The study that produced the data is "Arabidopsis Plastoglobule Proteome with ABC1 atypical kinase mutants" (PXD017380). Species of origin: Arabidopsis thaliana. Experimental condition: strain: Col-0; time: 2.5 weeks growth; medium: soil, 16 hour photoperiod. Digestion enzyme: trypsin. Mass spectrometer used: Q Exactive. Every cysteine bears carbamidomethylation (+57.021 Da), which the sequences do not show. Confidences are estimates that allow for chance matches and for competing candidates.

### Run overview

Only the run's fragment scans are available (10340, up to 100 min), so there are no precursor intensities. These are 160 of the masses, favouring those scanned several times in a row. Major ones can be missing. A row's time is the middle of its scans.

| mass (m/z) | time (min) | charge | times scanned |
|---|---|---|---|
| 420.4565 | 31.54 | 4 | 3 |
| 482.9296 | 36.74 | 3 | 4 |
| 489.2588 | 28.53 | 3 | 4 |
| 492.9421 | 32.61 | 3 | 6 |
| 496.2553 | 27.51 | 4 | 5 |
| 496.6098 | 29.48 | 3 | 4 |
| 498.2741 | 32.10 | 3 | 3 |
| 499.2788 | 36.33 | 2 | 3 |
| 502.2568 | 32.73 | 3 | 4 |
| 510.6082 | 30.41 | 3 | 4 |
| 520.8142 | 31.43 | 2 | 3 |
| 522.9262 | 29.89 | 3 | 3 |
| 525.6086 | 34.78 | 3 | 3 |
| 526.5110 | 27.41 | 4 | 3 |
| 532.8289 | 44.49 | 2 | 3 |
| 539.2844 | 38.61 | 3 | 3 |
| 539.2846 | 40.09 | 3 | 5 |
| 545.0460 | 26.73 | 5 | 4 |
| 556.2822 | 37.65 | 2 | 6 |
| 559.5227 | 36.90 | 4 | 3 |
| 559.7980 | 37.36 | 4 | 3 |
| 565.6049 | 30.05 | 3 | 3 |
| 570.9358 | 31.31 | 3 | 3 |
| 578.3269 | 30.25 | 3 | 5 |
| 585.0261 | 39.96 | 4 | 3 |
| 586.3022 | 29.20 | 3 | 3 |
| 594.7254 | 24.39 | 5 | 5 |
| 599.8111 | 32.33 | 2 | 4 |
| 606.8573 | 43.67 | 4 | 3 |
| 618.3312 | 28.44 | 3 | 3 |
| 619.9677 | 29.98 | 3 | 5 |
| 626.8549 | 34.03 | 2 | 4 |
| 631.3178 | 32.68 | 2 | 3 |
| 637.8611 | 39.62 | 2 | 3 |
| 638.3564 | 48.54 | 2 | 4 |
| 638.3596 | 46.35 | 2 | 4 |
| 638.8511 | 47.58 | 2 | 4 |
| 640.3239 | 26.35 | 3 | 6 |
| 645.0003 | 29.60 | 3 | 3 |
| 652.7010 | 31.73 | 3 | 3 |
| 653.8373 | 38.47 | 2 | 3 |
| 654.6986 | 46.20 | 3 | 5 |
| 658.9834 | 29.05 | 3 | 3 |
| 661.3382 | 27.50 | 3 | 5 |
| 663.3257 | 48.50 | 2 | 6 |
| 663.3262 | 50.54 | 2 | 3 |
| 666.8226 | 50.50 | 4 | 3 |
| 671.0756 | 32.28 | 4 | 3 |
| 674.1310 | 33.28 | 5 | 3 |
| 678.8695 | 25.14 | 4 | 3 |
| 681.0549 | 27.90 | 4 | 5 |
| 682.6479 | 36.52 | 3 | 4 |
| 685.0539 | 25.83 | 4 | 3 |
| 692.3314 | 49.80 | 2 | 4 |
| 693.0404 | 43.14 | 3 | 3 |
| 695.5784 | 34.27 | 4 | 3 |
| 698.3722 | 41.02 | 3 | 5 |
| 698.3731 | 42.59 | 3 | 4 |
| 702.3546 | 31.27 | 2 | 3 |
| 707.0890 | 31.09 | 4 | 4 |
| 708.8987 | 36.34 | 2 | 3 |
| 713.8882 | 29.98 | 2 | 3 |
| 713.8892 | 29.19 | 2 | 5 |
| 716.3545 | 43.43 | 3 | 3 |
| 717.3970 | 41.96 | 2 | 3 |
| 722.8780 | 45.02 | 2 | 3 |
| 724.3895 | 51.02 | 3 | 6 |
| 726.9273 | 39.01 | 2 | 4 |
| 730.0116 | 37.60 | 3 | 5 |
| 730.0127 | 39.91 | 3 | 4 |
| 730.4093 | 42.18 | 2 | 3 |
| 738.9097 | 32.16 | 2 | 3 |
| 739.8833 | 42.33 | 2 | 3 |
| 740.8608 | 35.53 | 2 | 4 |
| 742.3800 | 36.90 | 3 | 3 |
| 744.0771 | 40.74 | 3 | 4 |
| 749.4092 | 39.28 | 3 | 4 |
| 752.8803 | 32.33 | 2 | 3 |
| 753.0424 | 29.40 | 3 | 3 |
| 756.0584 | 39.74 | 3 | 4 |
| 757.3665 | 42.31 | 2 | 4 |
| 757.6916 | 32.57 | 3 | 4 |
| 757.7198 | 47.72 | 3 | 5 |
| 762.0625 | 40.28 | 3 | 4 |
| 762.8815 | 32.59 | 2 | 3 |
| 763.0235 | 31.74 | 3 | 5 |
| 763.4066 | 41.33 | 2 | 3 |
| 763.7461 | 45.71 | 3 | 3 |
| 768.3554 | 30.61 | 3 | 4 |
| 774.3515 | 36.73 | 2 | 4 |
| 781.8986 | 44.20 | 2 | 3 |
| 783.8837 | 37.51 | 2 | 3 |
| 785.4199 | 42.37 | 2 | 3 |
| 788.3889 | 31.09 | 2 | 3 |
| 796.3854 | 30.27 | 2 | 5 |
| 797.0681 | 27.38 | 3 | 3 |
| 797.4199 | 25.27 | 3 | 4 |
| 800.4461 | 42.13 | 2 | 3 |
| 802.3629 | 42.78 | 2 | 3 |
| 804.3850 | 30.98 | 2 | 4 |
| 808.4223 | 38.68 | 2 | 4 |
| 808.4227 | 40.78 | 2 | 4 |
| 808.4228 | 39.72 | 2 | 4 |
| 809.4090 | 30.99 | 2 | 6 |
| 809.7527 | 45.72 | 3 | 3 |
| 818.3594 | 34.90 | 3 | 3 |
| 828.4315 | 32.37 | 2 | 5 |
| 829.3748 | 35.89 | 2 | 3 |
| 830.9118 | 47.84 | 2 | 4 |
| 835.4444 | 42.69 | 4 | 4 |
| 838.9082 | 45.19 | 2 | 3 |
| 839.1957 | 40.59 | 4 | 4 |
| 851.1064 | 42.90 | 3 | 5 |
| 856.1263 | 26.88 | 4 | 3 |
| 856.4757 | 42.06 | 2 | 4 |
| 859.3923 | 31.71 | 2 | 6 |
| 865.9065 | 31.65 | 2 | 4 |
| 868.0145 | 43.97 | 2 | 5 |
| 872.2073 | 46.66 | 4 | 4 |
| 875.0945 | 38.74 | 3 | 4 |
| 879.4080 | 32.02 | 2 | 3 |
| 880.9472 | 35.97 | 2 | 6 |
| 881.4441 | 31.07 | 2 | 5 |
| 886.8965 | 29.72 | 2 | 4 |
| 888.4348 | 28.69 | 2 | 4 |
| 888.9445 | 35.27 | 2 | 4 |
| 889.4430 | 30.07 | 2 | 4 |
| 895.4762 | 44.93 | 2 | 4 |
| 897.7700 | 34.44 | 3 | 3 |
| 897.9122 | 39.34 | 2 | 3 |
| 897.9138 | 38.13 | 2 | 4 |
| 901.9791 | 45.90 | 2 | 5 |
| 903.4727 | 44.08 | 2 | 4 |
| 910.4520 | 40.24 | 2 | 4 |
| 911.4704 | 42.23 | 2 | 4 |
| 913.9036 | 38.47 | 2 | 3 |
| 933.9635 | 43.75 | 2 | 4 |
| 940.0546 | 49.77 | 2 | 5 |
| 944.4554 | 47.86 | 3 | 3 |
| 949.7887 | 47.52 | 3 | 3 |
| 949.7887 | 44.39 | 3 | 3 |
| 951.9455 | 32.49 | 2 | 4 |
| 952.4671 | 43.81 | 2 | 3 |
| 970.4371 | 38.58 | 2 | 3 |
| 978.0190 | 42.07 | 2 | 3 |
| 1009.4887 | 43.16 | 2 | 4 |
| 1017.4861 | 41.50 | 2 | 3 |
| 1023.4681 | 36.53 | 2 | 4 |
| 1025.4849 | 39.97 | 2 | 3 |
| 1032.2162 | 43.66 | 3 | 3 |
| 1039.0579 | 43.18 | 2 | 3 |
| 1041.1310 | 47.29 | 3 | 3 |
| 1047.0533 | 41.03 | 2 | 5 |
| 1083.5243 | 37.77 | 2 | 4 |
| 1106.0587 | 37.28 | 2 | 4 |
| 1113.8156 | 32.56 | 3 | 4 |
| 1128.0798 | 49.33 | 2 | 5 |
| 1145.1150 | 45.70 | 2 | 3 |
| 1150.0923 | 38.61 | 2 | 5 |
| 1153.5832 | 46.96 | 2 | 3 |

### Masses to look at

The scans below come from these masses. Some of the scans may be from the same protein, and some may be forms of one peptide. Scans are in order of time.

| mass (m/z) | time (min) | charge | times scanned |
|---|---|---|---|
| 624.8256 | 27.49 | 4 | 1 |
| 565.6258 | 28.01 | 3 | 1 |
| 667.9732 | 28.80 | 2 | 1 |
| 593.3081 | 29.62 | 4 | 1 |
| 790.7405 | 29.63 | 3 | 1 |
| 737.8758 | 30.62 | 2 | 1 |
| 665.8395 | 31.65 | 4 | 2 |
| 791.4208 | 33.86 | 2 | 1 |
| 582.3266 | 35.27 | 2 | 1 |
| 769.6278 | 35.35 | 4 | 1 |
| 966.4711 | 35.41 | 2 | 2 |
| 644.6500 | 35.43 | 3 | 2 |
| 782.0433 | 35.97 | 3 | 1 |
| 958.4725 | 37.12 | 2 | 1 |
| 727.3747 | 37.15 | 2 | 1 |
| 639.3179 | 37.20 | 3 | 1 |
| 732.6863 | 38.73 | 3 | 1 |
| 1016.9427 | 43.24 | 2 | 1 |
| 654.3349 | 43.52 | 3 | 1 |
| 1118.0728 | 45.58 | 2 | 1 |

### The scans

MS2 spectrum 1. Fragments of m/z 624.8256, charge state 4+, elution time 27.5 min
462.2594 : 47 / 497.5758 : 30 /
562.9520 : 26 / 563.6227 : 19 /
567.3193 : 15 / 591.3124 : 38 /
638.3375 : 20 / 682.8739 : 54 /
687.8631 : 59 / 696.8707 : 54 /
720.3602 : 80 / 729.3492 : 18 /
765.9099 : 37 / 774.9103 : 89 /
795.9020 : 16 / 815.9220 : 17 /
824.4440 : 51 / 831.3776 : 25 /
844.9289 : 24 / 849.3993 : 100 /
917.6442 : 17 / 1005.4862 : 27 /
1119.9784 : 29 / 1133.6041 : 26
Proposed peptide: ESAKPPQQRPSSVVGVEEESSIR
Confidence in the match: good
Fragment annotation: y4+ at 462.2594, y5+ at 591.3124, b12-H2O++ at 638.3375, b13-H2O++ at 687.8631, b13++ at 696.8707, y6+ at 720.3602, y14-NH3++ at 729.3492, b15-H2O++ at 765.9099, b15++ at 774.9103, y15++ at 815.9220, b16++ at 824.4440, y7-H2O+ at 831.3776, y7+ at 849.3993, y9+ at 1005.4862

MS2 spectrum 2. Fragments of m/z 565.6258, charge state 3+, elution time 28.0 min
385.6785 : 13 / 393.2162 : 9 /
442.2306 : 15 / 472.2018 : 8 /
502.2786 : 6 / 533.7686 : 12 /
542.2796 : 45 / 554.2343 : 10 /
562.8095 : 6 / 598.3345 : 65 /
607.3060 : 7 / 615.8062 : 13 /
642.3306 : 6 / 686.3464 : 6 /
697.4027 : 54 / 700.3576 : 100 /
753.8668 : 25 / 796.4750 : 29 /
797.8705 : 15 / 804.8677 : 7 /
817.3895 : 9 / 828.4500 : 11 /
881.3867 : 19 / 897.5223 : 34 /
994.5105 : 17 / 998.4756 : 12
Proposed peptide: YKDM[+15.9949]PFTVVGVHSAK
Confidence in the match: good
Fragment annotation: b4+ at 554.2343, y11-NH3++ at 562.8095, y6+ at 598.3345, y7+ at 697.4027, y8+ at 796.4750, b7-H2O+ at 881.3867, y9+ at 897.5223, b8+ at 998.4756

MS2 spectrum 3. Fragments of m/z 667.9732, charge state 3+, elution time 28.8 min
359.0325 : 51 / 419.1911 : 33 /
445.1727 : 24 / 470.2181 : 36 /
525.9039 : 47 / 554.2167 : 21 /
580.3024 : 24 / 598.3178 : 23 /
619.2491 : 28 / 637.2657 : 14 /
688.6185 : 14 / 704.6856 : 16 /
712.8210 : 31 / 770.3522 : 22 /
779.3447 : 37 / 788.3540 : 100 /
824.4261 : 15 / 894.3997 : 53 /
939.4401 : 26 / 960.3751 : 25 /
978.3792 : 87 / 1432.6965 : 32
Proposed peptide: TIPDPEDKKPEDW[+31.9898]DER
Confidence in the match: tentative
Fragment annotation: y3+ at 419.1911, int PDPED at 554.2167, y4-H2O+ at 619.2491, y4+ at 637.2657, y12-H2O++ at 779.3447, y12++ at 788.3540, y14++ at 894.3997, y7-H2O+ at 960.3751, y7+ at 978.3792

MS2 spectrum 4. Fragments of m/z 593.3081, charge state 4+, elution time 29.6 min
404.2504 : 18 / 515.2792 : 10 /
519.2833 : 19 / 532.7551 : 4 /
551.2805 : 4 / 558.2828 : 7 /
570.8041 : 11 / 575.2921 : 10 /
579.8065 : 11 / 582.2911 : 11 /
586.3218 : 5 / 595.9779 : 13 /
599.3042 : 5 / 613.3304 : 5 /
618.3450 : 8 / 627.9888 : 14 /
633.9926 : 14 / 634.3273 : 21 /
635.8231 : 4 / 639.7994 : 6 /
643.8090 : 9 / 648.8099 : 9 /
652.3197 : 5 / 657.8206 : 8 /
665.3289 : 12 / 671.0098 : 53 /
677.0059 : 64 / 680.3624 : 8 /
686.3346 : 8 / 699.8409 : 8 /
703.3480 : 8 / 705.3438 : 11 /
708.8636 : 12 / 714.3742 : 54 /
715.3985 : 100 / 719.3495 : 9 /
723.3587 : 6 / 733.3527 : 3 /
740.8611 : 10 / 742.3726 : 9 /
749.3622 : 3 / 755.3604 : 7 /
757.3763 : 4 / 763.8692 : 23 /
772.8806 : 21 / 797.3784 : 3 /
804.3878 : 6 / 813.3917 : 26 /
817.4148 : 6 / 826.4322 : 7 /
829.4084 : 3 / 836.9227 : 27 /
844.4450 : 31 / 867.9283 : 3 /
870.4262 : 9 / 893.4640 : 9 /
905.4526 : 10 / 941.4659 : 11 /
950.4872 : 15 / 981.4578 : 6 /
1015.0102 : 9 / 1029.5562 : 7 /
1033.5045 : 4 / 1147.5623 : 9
Proposed peptide: EVIENLKQEEEGKEPVDASVK
Confidence in the match: firm
Fragment annotation: y4+ at 404.2504, y10++ at 515.2792, y15+++ at 558.2828, y11-H2O++ at 570.8041, y11++ at 579.8065, y16+++ at 595.9779, y6+ at 618.3450, y17+++ at 633.9926, y17+++ 13C at 634.3273, y18+++ at 677.0059, b6-H2O+ at 680.3624, b12++ at 699.8409, y7+ at 715.3985, y14-H2O++ at 763.8692, y14++ at 772.8806, y8-H2O+ at 826.4322, y15++ at 836.9227, y8+ at 844.4450, b15-H2O++ at 867.9283, y16++ at 893.4640, y17++ at 950.4872, y18++ at 1015.0102, y10+ at 1029.5562

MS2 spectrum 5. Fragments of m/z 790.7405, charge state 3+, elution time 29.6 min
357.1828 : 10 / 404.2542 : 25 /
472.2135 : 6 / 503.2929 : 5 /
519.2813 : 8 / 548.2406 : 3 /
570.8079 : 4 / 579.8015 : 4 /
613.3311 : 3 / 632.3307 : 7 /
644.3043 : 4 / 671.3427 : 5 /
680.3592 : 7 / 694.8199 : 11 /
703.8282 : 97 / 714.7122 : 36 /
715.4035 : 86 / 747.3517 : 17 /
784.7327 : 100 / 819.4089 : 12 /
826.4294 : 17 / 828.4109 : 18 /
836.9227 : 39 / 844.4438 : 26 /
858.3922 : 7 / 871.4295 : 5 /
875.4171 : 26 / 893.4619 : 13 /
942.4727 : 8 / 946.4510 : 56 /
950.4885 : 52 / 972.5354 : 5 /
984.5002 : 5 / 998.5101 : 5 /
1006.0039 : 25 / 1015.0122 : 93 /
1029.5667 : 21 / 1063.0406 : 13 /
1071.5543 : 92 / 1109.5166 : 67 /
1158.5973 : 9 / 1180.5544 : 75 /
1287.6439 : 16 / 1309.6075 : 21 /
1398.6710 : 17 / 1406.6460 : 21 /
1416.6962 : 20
The same neutral mass as scan 4, in a different charge state and at about the same time. Recurring here: scan 4's y7+, y8+, y10+, y11++, y15++, y16++, y17++ and y18++.
Proposed peptide: EVIENLKQEEEGKEPVDASVK
Confidence in the match: firm
Fragment annotation: y4+ at 404.2542, y5+ at 519.2813, y11-H2O++ at 570.8079, y11++ at 579.8015, b11++ at 671.3427, b6-H2O+ at 680.3592, y7+ at 715.4035, precursor-H2O+++ at 784.7327, b14-H2O++ at 819.4089, y8-H2O+ at 826.4294, b14++ at 828.4109, y15++ at 836.9227, y8+ at 844.4438, y16++ at 893.4619, y17++ at 950.4885, y9+ at 972.5354, y18-H2O++ at 1006.0039, y18++ at 1015.0122, y10+ at 1029.5667, y19-NH3++ at 1063.0406, y19++ at 1071.5543, y11+ at 1158.5973, y12+ at 1287.6439, b12+ at 1398.6710, y13+ at 1416.6962

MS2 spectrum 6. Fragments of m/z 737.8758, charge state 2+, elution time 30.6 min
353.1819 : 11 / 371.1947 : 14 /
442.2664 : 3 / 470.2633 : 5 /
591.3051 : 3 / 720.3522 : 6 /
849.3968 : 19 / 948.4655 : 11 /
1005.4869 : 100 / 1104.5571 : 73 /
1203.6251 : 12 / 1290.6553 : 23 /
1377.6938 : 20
Relative to scan 1, the neutral mass is about 1021.54 Da lighter. The peaks in common include that scan's y5+, y6+, y7+ and y9+.
Proposed peptide: PSSVVGVEEESSIR
Confidence in the match: firm
Fragment annotation: b4-H2O+ at 353.1819, b4+ at 371.1947, a5+ at 442.2664, b5+ at 470.2633, y5+ at 591.3051, y6+ at 720.3522, y7+ at 849.3968, y8+ at 948.4655, y9+ at 1005.4869, y10+ at 1104.5571, y11+ at 1203.6251, y12+ at 1290.6553, y13+ at 1377.6938

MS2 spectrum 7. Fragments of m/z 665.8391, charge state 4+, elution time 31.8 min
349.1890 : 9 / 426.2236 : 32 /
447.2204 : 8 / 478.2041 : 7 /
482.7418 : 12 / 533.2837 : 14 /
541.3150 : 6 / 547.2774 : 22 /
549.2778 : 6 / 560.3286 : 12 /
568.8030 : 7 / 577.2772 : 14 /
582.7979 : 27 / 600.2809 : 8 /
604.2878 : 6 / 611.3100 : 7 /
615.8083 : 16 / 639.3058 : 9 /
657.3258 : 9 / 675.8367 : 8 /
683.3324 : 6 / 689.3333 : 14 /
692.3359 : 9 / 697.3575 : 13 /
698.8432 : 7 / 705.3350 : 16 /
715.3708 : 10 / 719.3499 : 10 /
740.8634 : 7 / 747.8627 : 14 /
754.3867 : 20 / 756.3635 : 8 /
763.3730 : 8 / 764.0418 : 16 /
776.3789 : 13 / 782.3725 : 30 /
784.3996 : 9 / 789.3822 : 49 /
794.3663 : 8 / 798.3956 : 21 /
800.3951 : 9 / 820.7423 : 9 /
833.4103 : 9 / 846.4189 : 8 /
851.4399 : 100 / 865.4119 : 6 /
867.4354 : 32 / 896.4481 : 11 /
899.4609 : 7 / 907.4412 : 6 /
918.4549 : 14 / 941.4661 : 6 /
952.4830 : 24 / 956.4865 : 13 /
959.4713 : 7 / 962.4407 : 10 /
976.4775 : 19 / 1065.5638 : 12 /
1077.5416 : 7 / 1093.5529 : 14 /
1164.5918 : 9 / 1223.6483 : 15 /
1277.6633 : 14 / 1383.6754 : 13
Proposed peptide: SLVAYHEVGHAICGTLTPGHDAVQK
Confidence in the match: firm
Fragment annotation: y6++ at 349.1890, y8++ at 426.2236, int PGHDA at 478.2041, y10++ at 533.2837, b10++ at 547.2774, int PGHDAV at 577.2772, b11++ at 582.7979, y23++++ at 615.8083, y13-H2O++ at 683.3324, y13++ at 692.3359, y6+ at 697.3575, b13++ at 719.3499, b14++ at 747.8627, y7+ at 754.3867, y21+++ at 764.0418, b7-H2O+ at 782.3725, y15++ at 784.3996, b15-H2O++ at 789.3822, b15++ at 798.3956, b7+ at 800.3951, y23+++ at 820.7423, y8-H2O+ at 833.4103, y8+ at 851.4399, b17-H2O++ at 896.4481, b8+ at 899.4609, y9+ at 952.4830, b9+ at 956.4865, y10+ at 1065.5638, b10+ at 1093.5529, b11+ at 1164.5918, y12+ at 1223.6483, b12+ at 1277.6633, y13+ at 1383.6754

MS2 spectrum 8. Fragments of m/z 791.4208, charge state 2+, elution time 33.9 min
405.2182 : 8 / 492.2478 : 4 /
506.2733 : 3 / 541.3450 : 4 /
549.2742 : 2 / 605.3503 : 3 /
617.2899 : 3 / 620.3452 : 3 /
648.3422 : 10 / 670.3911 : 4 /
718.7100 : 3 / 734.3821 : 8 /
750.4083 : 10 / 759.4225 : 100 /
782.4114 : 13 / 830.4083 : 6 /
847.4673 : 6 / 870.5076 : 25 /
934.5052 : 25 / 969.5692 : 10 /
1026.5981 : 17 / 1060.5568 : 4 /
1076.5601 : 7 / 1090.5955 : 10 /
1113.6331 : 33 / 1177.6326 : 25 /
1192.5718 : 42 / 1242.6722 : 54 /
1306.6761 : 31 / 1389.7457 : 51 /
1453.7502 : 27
Proposed peptide: KFESGVSLEVIAM[+15.9949]R
Confidence in the match: firm
Fragment annotation: b3+ at 405.2182, b4+ at 492.2478, y4+ at 506.2733, y5-CH4SO+ at 541.3450, b5+ at 549.2742, y5+ at 605.3503, a6+ at 620.3452, b6+ at 648.3422, y6-CH4SO+ at 670.3911, y6+ at 734.3821, precursor-CH4SO++ at 759.4225, precursor-H2O++ at 782.4114, y7+ at 847.4673, y8-CH4SO+ at 870.5076, y8+ at 934.5052, y10-CH4SO+ at 1026.5981, b10+ at 1076.5601, y10+ at 1090.5955, y11-CH4SO+ at 1113.6331, y11+ at 1177.6326, b12-H2O+ at 1242.6722, y12+ at 1306.6761, y13-CH4SO+ at 1389.7457, y13+ at 1453.7502

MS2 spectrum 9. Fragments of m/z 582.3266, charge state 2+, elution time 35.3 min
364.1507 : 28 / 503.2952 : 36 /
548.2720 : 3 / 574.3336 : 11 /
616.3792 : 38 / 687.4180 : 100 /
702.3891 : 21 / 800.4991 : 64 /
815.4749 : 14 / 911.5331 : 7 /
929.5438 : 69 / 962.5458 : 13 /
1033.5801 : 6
Proposed peptide: AYEIALSQIR
Confidence in the match: firm
Fragment annotation: b3+ at 364.1507, y4+ at 503.2952, b5+ at 548.2720, y5+ at 616.3792, y6+ at 687.4180, y7+ at 800.4991, y8-H2O+ at 911.5331, y8+ at 929.5438

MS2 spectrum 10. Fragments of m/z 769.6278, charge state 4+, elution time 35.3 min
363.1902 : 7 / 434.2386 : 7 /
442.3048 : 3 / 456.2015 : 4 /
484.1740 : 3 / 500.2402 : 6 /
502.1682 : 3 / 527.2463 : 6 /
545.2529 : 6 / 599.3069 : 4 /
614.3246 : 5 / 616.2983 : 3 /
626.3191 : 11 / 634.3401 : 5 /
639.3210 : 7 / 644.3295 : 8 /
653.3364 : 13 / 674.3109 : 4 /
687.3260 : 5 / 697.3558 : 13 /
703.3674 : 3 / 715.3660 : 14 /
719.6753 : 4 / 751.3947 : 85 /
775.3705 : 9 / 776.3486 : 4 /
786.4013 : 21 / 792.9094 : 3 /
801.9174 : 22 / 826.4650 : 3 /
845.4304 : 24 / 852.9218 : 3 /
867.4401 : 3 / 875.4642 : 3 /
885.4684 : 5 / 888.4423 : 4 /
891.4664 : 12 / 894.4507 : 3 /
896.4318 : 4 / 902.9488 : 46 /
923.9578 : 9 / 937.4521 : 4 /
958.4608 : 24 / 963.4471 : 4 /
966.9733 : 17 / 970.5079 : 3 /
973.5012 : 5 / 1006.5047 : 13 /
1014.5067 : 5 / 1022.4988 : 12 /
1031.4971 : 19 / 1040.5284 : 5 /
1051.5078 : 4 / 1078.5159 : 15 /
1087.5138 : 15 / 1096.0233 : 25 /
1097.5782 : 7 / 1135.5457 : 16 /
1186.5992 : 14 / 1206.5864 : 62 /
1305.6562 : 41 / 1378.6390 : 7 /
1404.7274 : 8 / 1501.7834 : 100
Proposed peptide: ATGTDVVAAVEEQDSTPVVAEDKETVASEK
Confidence in the match: firm
Fragment annotation: y3+ at 363.1902, b6-H2O+ at 527.2463, b6+ at 545.2529, b7-H2O+ at 626.3191, y6+ at 634.3401, b7+ at 644.3295, y12++ at 653.3364, b8-H2O+ at 697.3558, b8+ at 715.3660, y14++ at 751.3947, b9+ at 786.4013, y15-H2O++ at 792.9094, y15++ at 801.9174, y16++ at 845.4304, b10+ at 885.4684, y8+ at 891.4664, y17++ at 902.9488, y18-NH3++ at 958.4608, y18++ at 966.9733, y9+ at 1006.5047, b11+ at 1014.5067, y19-H2O++ at 1022.4988, y19++ at 1031.4971, y20-NH3++ at 1087.5138, y20++ at 1096.0233, y10+ at 1135.5457, y11+ at 1206.5864, y12+ at 1305.6562, y13+ at 1404.7274, y14+ at 1501.7834

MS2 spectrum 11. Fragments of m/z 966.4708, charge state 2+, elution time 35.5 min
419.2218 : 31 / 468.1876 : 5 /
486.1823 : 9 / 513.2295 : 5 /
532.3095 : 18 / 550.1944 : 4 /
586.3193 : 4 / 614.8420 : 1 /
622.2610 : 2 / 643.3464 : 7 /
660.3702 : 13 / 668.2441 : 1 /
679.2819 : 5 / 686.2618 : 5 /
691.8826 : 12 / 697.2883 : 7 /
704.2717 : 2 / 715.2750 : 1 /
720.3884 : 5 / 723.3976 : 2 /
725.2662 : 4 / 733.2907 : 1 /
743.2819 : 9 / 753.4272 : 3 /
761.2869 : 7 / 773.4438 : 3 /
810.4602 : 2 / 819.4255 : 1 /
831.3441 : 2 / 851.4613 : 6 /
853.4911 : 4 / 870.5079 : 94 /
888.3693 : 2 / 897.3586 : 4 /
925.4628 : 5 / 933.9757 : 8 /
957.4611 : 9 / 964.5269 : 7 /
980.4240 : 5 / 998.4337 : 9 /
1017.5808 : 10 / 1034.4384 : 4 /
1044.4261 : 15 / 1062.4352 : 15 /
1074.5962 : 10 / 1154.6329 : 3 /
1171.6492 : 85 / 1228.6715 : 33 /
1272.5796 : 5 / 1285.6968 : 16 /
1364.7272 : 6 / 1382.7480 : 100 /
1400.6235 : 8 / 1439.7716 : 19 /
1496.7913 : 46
Proposed peptide: SSGGM[+15.9949]GGPGGPGFPLQIGQSK
Confidence in the match: firm
Fragment annotation: y4+ at 419.2218, y5+ at 532.3095, b7+ at 550.1944, y12++ at 614.8420, y13++ at 643.3464, y6+ at 660.3702, b9-H2O+ at 686.2618, y14++ at 691.8826, b10-CH4SO+ at 697.2883, b9+ at 704.2717, y15++ at 720.3884, b10-H2O+ at 743.2819, b10+ at 761.2869, y7+ at 773.4438, y8-NH3+ at 853.4911, y8+ at 870.5079, b12-H2O+ at 897.3586, precursor-H2O++ at 957.4611, b13-CH4SO+ at 998.4337, y9+ at 1017.5808, a13+ at 1034.4384, b13-H2O+ at 1044.4261, b13+ at 1062.4352, y10+ at 1074.5962, y11-NH3+ at 1154.6329, y11+ at 1171.6492, y12+ at 1228.6715, b15+ at 1272.5796, y13+ at 1285.6968, y14-H2O+ at 1364.7272, y14+ at 1382.7480, b16+ at 1400.6235, y15+ at 1439.7716, y16+ at 1496.7913

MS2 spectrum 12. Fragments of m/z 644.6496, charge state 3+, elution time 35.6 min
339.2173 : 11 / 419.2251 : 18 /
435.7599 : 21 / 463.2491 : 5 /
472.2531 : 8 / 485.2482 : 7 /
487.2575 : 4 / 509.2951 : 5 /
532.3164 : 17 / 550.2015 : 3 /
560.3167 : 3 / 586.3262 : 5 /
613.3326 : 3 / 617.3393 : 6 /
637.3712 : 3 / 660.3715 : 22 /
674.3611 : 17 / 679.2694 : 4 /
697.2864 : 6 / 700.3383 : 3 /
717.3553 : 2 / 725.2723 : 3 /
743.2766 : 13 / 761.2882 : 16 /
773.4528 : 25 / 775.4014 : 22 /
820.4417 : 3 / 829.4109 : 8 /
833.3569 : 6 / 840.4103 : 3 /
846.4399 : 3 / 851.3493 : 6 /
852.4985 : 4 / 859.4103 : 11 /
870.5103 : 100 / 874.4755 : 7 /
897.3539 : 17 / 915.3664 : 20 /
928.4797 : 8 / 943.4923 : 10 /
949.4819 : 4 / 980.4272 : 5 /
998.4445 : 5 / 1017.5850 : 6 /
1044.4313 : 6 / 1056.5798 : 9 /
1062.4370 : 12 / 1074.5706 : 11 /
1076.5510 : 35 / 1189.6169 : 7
The same neutral mass as scan 11, in a different charge state and at about the same time. Shared peaks include that scan's b10+, b13+, y4+, y5+, y6+, y7+, y8+ and y9+.
Proposed peptide: SSGGM[+15.9949]GGPGGPGFPLQIGQSK
Confidence in the match: good
Fragment annotation: y4+ at 419.2251, y8++ at 435.7599, y9++ at 509.2951, y5+ at 532.3164, b7+ at 550.2015, y11++ at 586.3262, int PLQIGQ at 637.3712, y6+ at 660.3715, b10-H2O+ at 743.2766, b10+ at 761.2882, y7+ at 773.4528, y8-H2O+ at 852.4985, y8+ at 870.5103, b12-H2O+ at 897.3539, b12+ at 915.3664, b13-CH4SO+ at 998.4445, y9+ at 1017.5850, b13-H2O+ at 1044.4313, y10-H2O+ at 1056.5798, b13+ at 1062.4370

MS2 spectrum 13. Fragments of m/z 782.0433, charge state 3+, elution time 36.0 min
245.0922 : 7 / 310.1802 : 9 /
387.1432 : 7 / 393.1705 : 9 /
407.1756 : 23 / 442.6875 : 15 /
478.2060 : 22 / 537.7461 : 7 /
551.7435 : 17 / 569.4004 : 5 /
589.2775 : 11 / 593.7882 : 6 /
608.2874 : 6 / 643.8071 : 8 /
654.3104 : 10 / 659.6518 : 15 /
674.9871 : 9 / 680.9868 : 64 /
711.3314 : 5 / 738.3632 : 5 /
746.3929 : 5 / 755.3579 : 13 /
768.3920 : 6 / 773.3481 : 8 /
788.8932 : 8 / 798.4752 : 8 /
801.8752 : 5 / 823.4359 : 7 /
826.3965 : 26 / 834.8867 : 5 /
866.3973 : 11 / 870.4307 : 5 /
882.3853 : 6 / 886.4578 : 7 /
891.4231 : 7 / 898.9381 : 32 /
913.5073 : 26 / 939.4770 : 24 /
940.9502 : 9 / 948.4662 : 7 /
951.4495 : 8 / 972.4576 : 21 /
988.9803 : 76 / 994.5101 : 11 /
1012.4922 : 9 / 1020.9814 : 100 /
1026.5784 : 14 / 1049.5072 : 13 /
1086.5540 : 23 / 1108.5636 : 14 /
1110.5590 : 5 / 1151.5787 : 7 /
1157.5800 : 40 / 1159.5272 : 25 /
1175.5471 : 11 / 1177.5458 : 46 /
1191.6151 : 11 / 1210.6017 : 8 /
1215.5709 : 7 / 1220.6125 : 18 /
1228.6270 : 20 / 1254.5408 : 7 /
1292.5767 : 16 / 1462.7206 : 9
Proposed peptide: FGVPM[+15.9949]GYGGPHAAFLATSQEYK
Confidence in the match: firm
Fragment annotation: y2+ at 310.1802, y5+ at 654.3104, y19+++ at 680.9868, y6+ at 755.3579, y15++ at 788.8932, y7+ at 826.3965, y16++ at 870.4307, b9+ at 882.3853, y17++ at 898.9381, y8+ at 939.4770, y18++ at 972.4576, y19-CH4SO++ at 988.9803, y19++ at 1020.9814, y9+ at 1086.5540, y10+ at 1157.5800, y11-H2O+ at 1210.6017, y11+ at 1228.6270, y13+ at 1462.7206

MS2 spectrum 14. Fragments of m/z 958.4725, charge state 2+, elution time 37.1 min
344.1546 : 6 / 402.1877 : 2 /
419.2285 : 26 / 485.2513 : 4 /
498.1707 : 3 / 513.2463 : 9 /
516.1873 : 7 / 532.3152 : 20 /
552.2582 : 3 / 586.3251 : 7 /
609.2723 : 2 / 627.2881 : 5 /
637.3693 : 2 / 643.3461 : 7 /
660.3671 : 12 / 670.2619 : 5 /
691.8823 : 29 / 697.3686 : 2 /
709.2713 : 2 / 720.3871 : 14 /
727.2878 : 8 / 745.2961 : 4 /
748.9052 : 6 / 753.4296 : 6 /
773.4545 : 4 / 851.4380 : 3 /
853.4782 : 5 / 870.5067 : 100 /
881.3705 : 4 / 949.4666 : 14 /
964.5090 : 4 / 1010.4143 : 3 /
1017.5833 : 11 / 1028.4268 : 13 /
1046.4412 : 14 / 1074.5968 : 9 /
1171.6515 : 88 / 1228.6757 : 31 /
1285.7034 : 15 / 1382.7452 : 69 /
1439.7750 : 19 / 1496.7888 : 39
Compared with scan 12, this peptide measures about 16.00 Da lighter. The peaks in common include that scan's y4+, y5+, y6+, y7+, y8+, y9+ and y11++. Shifted by that mass: scan 12's b10+ to 745.2961, b13+ to 1046.4412.
Proposed peptide: SSGGMGGPGGPGFPLQIGQSK
Confidence in the match: firm
Fragment annotation: y4+ at 419.2285, int PGGPGF at 513.2463, b7-H2O+ at 516.1873, y5+ at 532.3152, y11++ at 586.3251, int PLQIGQ at 637.3693, y13++ at 643.3461, y6+ at 660.3671, b9-H2O+ at 670.2619, y14++ at 691.8823, y15++ at 720.3871, b10-H2O+ at 727.2878, b10+ at 745.2961, y16++ at 748.9052, y7+ at 773.4545, y8-NH3+ at 853.4782, y8+ at 870.5067, b12-H2O+ at 881.3705, precursor-H2O++ at 949.4666, y9+ at 1017.5833, b13-H2O+ at 1028.4268, b13+ at 1046.4412, y10+ at 1074.5968, y11+ at 1171.6515, y12+ at 1228.6757, y13+ at 1285.7034, y14+ at 1382.7452, y15+ at 1439.7750, y16+ at 1496.7888

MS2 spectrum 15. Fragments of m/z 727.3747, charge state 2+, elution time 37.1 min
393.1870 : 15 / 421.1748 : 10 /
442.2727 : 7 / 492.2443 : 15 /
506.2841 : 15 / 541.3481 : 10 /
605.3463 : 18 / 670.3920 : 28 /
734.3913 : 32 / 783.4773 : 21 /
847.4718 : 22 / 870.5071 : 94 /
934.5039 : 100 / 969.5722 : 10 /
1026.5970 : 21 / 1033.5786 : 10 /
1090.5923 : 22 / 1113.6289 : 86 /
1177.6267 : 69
Against scan 8, the neutral mass is about 128.09 Da lighter. Recurring here: that scan's y4+, y5+, y6+, y7+, y8+, y10+ and y11+. Moved by the same mass: that scan's b5+ to 421.1748 (b4+ here).
Proposed peptide: FESGVSLEVIAM[+15.9949]R
Confidence in the match: firm
Fragment annotation: y3+ at 393.1870, b4+ at 421.1748, y4+ at 506.2841, y5-CH4SO+ at 541.3481, y5+ at 605.3463, y6-CH4SO+ at 670.3920, y6+ at 734.3913, y7-CH4SO+ at 783.4773, y7+ at 847.4718, y8-CH4SO+ at 870.5071, y8+ at 934.5039, y9-CH4SO+ at 969.5722, y10-CH4SO+ at 1026.5970, y9+ at 1033.5786, y10+ at 1090.5923, y11-CH4SO+ at 1113.6289, y11+ at 1177.6267

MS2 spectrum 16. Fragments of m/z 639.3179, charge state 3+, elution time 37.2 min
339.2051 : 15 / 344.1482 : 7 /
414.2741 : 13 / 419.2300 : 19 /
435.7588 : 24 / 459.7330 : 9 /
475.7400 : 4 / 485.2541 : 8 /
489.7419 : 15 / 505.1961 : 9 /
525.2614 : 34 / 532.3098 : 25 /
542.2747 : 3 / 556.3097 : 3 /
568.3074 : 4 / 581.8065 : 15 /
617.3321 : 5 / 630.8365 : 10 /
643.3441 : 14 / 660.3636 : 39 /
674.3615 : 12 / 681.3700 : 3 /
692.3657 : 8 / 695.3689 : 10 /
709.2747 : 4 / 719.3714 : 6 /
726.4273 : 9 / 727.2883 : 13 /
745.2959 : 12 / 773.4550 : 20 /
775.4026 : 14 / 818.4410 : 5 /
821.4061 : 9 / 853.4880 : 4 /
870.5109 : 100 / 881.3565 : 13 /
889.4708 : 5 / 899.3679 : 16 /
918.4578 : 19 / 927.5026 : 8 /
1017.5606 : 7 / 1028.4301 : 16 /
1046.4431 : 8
The same neutral mass as scan 14, at another charge and at about the same time. The peaks in common include that scan's b13+, y4+, y5+, y6+, y7+, y8+, y9+ and y13++.
Proposed peptide: SSGGMGGPGGPGFPLQIGQSK
Confidence in the match: good
Fragment annotation: int PLQ at 339.2051, y4+ at 419.2300, y8++ at 435.7588, y5+ at 532.3098, y13++ at 643.3441, y6+ at 660.3636, b10-H2O+ at 727.2883, b10+ at 745.2959, y7+ at 773.4550, y8-NH3+ at 853.4880, y8+ at 870.5109, b12-H2O+ at 881.3565, b12+ at 899.3679, y9+ at 1017.5606, b13-H2O+ at 1028.4301, b13+ at 1046.4431
Likely also present: LVAYHEAGHALVGALMPEYDPVAK, charge 4, m/z 638.58; its peaks: y4+ at 414.2741, y6+ at 692.3657, y7+ at 821.4061, y8+ at 918.4578

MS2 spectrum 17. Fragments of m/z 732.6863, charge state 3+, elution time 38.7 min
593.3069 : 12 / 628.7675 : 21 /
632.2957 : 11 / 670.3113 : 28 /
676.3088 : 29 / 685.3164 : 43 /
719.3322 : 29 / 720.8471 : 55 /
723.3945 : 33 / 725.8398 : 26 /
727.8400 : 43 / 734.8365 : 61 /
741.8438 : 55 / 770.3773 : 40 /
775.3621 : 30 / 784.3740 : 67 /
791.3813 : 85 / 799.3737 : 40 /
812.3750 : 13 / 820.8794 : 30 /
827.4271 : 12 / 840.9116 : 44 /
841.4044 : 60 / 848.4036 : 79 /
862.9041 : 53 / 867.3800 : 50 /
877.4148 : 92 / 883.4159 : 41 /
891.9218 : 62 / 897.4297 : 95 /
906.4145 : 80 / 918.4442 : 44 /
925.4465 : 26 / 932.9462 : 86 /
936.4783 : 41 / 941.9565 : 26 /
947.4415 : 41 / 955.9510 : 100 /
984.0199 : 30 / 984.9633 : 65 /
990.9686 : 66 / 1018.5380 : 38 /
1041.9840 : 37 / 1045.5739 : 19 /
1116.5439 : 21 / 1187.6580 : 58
Proposed peptide: no confident match

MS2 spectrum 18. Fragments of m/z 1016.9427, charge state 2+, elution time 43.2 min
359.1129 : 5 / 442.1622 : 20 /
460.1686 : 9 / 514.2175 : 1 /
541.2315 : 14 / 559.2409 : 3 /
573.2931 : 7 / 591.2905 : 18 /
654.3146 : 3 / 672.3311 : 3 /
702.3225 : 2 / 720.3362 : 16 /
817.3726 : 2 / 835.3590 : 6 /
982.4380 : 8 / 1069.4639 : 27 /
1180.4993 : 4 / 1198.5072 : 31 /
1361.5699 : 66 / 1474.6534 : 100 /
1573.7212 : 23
Proposed peptide: DDQTVLYESFDEPFDGR
Confidence in the match: firm
Fragment annotation: b4-H2O+ at 442.1622, b4+ at 460.1686, b5-H2O+ at 541.2315, b5+ at 559.2409, y5+ at 591.2905, b6-H2O+ at 654.3146, b6+ at 672.3311, y6-H2O+ at 702.3225, y6+ at 720.3362, b7-H2O+ at 817.3726, y7+ at 835.3590, y8+ at 982.4380, y9+ at 1069.4639, y11+ at 1361.5699, y12+ at 1474.6534, y13+ at 1573.7212

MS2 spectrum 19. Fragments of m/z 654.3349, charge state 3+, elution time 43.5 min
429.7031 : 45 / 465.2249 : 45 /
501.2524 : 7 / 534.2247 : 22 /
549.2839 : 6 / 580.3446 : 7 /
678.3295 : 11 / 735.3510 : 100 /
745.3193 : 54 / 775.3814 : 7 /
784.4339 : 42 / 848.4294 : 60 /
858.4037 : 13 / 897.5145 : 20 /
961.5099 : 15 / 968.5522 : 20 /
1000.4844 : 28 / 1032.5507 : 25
Proposed peptide: M[+15.9949]SDIAPNLAALIGEM[+15.9949]VGAR
Confidence in the match: firm
Fragment annotation: b5+ at 534.2247, y5+ at 549.2839, int PNLAAL at 580.3446, y6+ at 678.3295, y7+ at 735.3510, b7+ at 745.3193, y8-CH4SO+ at 784.4339, y8+ at 848.4294, b8+ at 858.4037, y9-CH4SO+ at 897.5145, y9+ at 961.5099, y10-CH4SO+ at 968.5522, b10+ at 1000.4844, y10+ at 1032.5507

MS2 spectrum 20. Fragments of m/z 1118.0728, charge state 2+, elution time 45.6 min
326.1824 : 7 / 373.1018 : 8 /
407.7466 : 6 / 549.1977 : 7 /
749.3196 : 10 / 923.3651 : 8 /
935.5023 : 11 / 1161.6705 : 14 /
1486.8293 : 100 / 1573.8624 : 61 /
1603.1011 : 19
Proposed peptide: ASMGSDLSPLDLINVQTFAQK
Confidence in the match: good
Fragment annotation: b6+ at 549.1977, b8+ at 749.3196, y8+ at 935.5023, y10+ at 1161.6705, y13+ at 1486.8293, y14+ at 1573.8624

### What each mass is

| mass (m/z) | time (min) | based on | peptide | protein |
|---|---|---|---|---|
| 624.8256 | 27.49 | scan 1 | ESAKPPQQRPSSVVGVEEESSIR | RH39 |
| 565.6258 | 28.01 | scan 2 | YKDM[+15.9949]PFTVVGVHSAK | SOQ1 |
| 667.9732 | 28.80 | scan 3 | TIPDPEDKKPEDW[+31.9898]DER (only a guess) | CNX1 (or a close relative), if the peptide is right |
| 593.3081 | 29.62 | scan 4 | EVIENLKQEEEGKEPVDASVK | Nucleolar protein 56 (A0A178WNA8) |
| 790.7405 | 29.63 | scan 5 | EVIENLKQEEEGKEPVDASVK | Nucleolar protein 56 (A0A178WNA8) |
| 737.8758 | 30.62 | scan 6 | PSSVVGVEEESSIR | RH39 |
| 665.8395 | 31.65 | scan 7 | SLVAYHEVGHAICGTLTPGHDAVQK | FTSH8 |
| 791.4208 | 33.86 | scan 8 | KFESGVSLEVIAM[+15.9949]R | FTSH8 |
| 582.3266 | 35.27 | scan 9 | AYEIALSQIR | FTSH8 |
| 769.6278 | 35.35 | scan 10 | ATGTDVVAAVEEQDSTPVVAEDKETVASEK | PETs |
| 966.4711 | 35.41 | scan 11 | SSGGM[+15.9949]GGPGGPGFPLQIGQSK | FTSH8 |
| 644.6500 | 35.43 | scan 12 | SSGGM[+15.9949]GGPGGPGFPLQIGQSK | FTSH8 |
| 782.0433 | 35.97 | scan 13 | FGVPM[+15.9949]GYGGPHAAFLATSQEYK | GLDP1 (or a close relative) |
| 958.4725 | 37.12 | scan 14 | SSGGMGGPGGPGFPLQIGQSK | FTSH8 |
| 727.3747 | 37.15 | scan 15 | FESGVSLEVIAM[+15.9949]R | FTSH8 |
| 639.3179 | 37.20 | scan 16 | SSGGMGGPGGPGFPLQIGQSK | FTSH8 |
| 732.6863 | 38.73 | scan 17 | no label | - |
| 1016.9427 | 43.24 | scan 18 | DDQTVLYESFDEPFDGR | CNX1 |
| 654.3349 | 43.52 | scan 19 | M[+15.9949]SDIAPNLAALIGEM[+15.9949]VGAR | Nucleolar protein 56 (A0A178WNA8) |
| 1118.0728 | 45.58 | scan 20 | ASMGSDLSPLDLINVQTFAQK | Nucleolar protein 56 (A0A178WNA8) |

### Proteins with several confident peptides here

- Scans 1 and 6: 2 peptides of DEAD-box ATP-dependent RNA helicase 39 (RH39, Q56X76). These scans cover residues 82-104 of its 621 residues.
- Scans 4, 5, 19 and 20: 3 peptides of Nucleolar protein 56 (At1g56110, A0A178WNA8). These scans cover residues 253-273, 292-310 and 426-446 of its 522 residues.
- Scans 7, 8, 9, 11, 12, 14, 15 and 16: 5 peptides of ATP-dependent zinc metalloprotease FTSH 8, chloroplastic (FTSH8, Q8W585). These scans cover residues 186-206, 407-420, 476-500 and 622-631 of its 685 residues.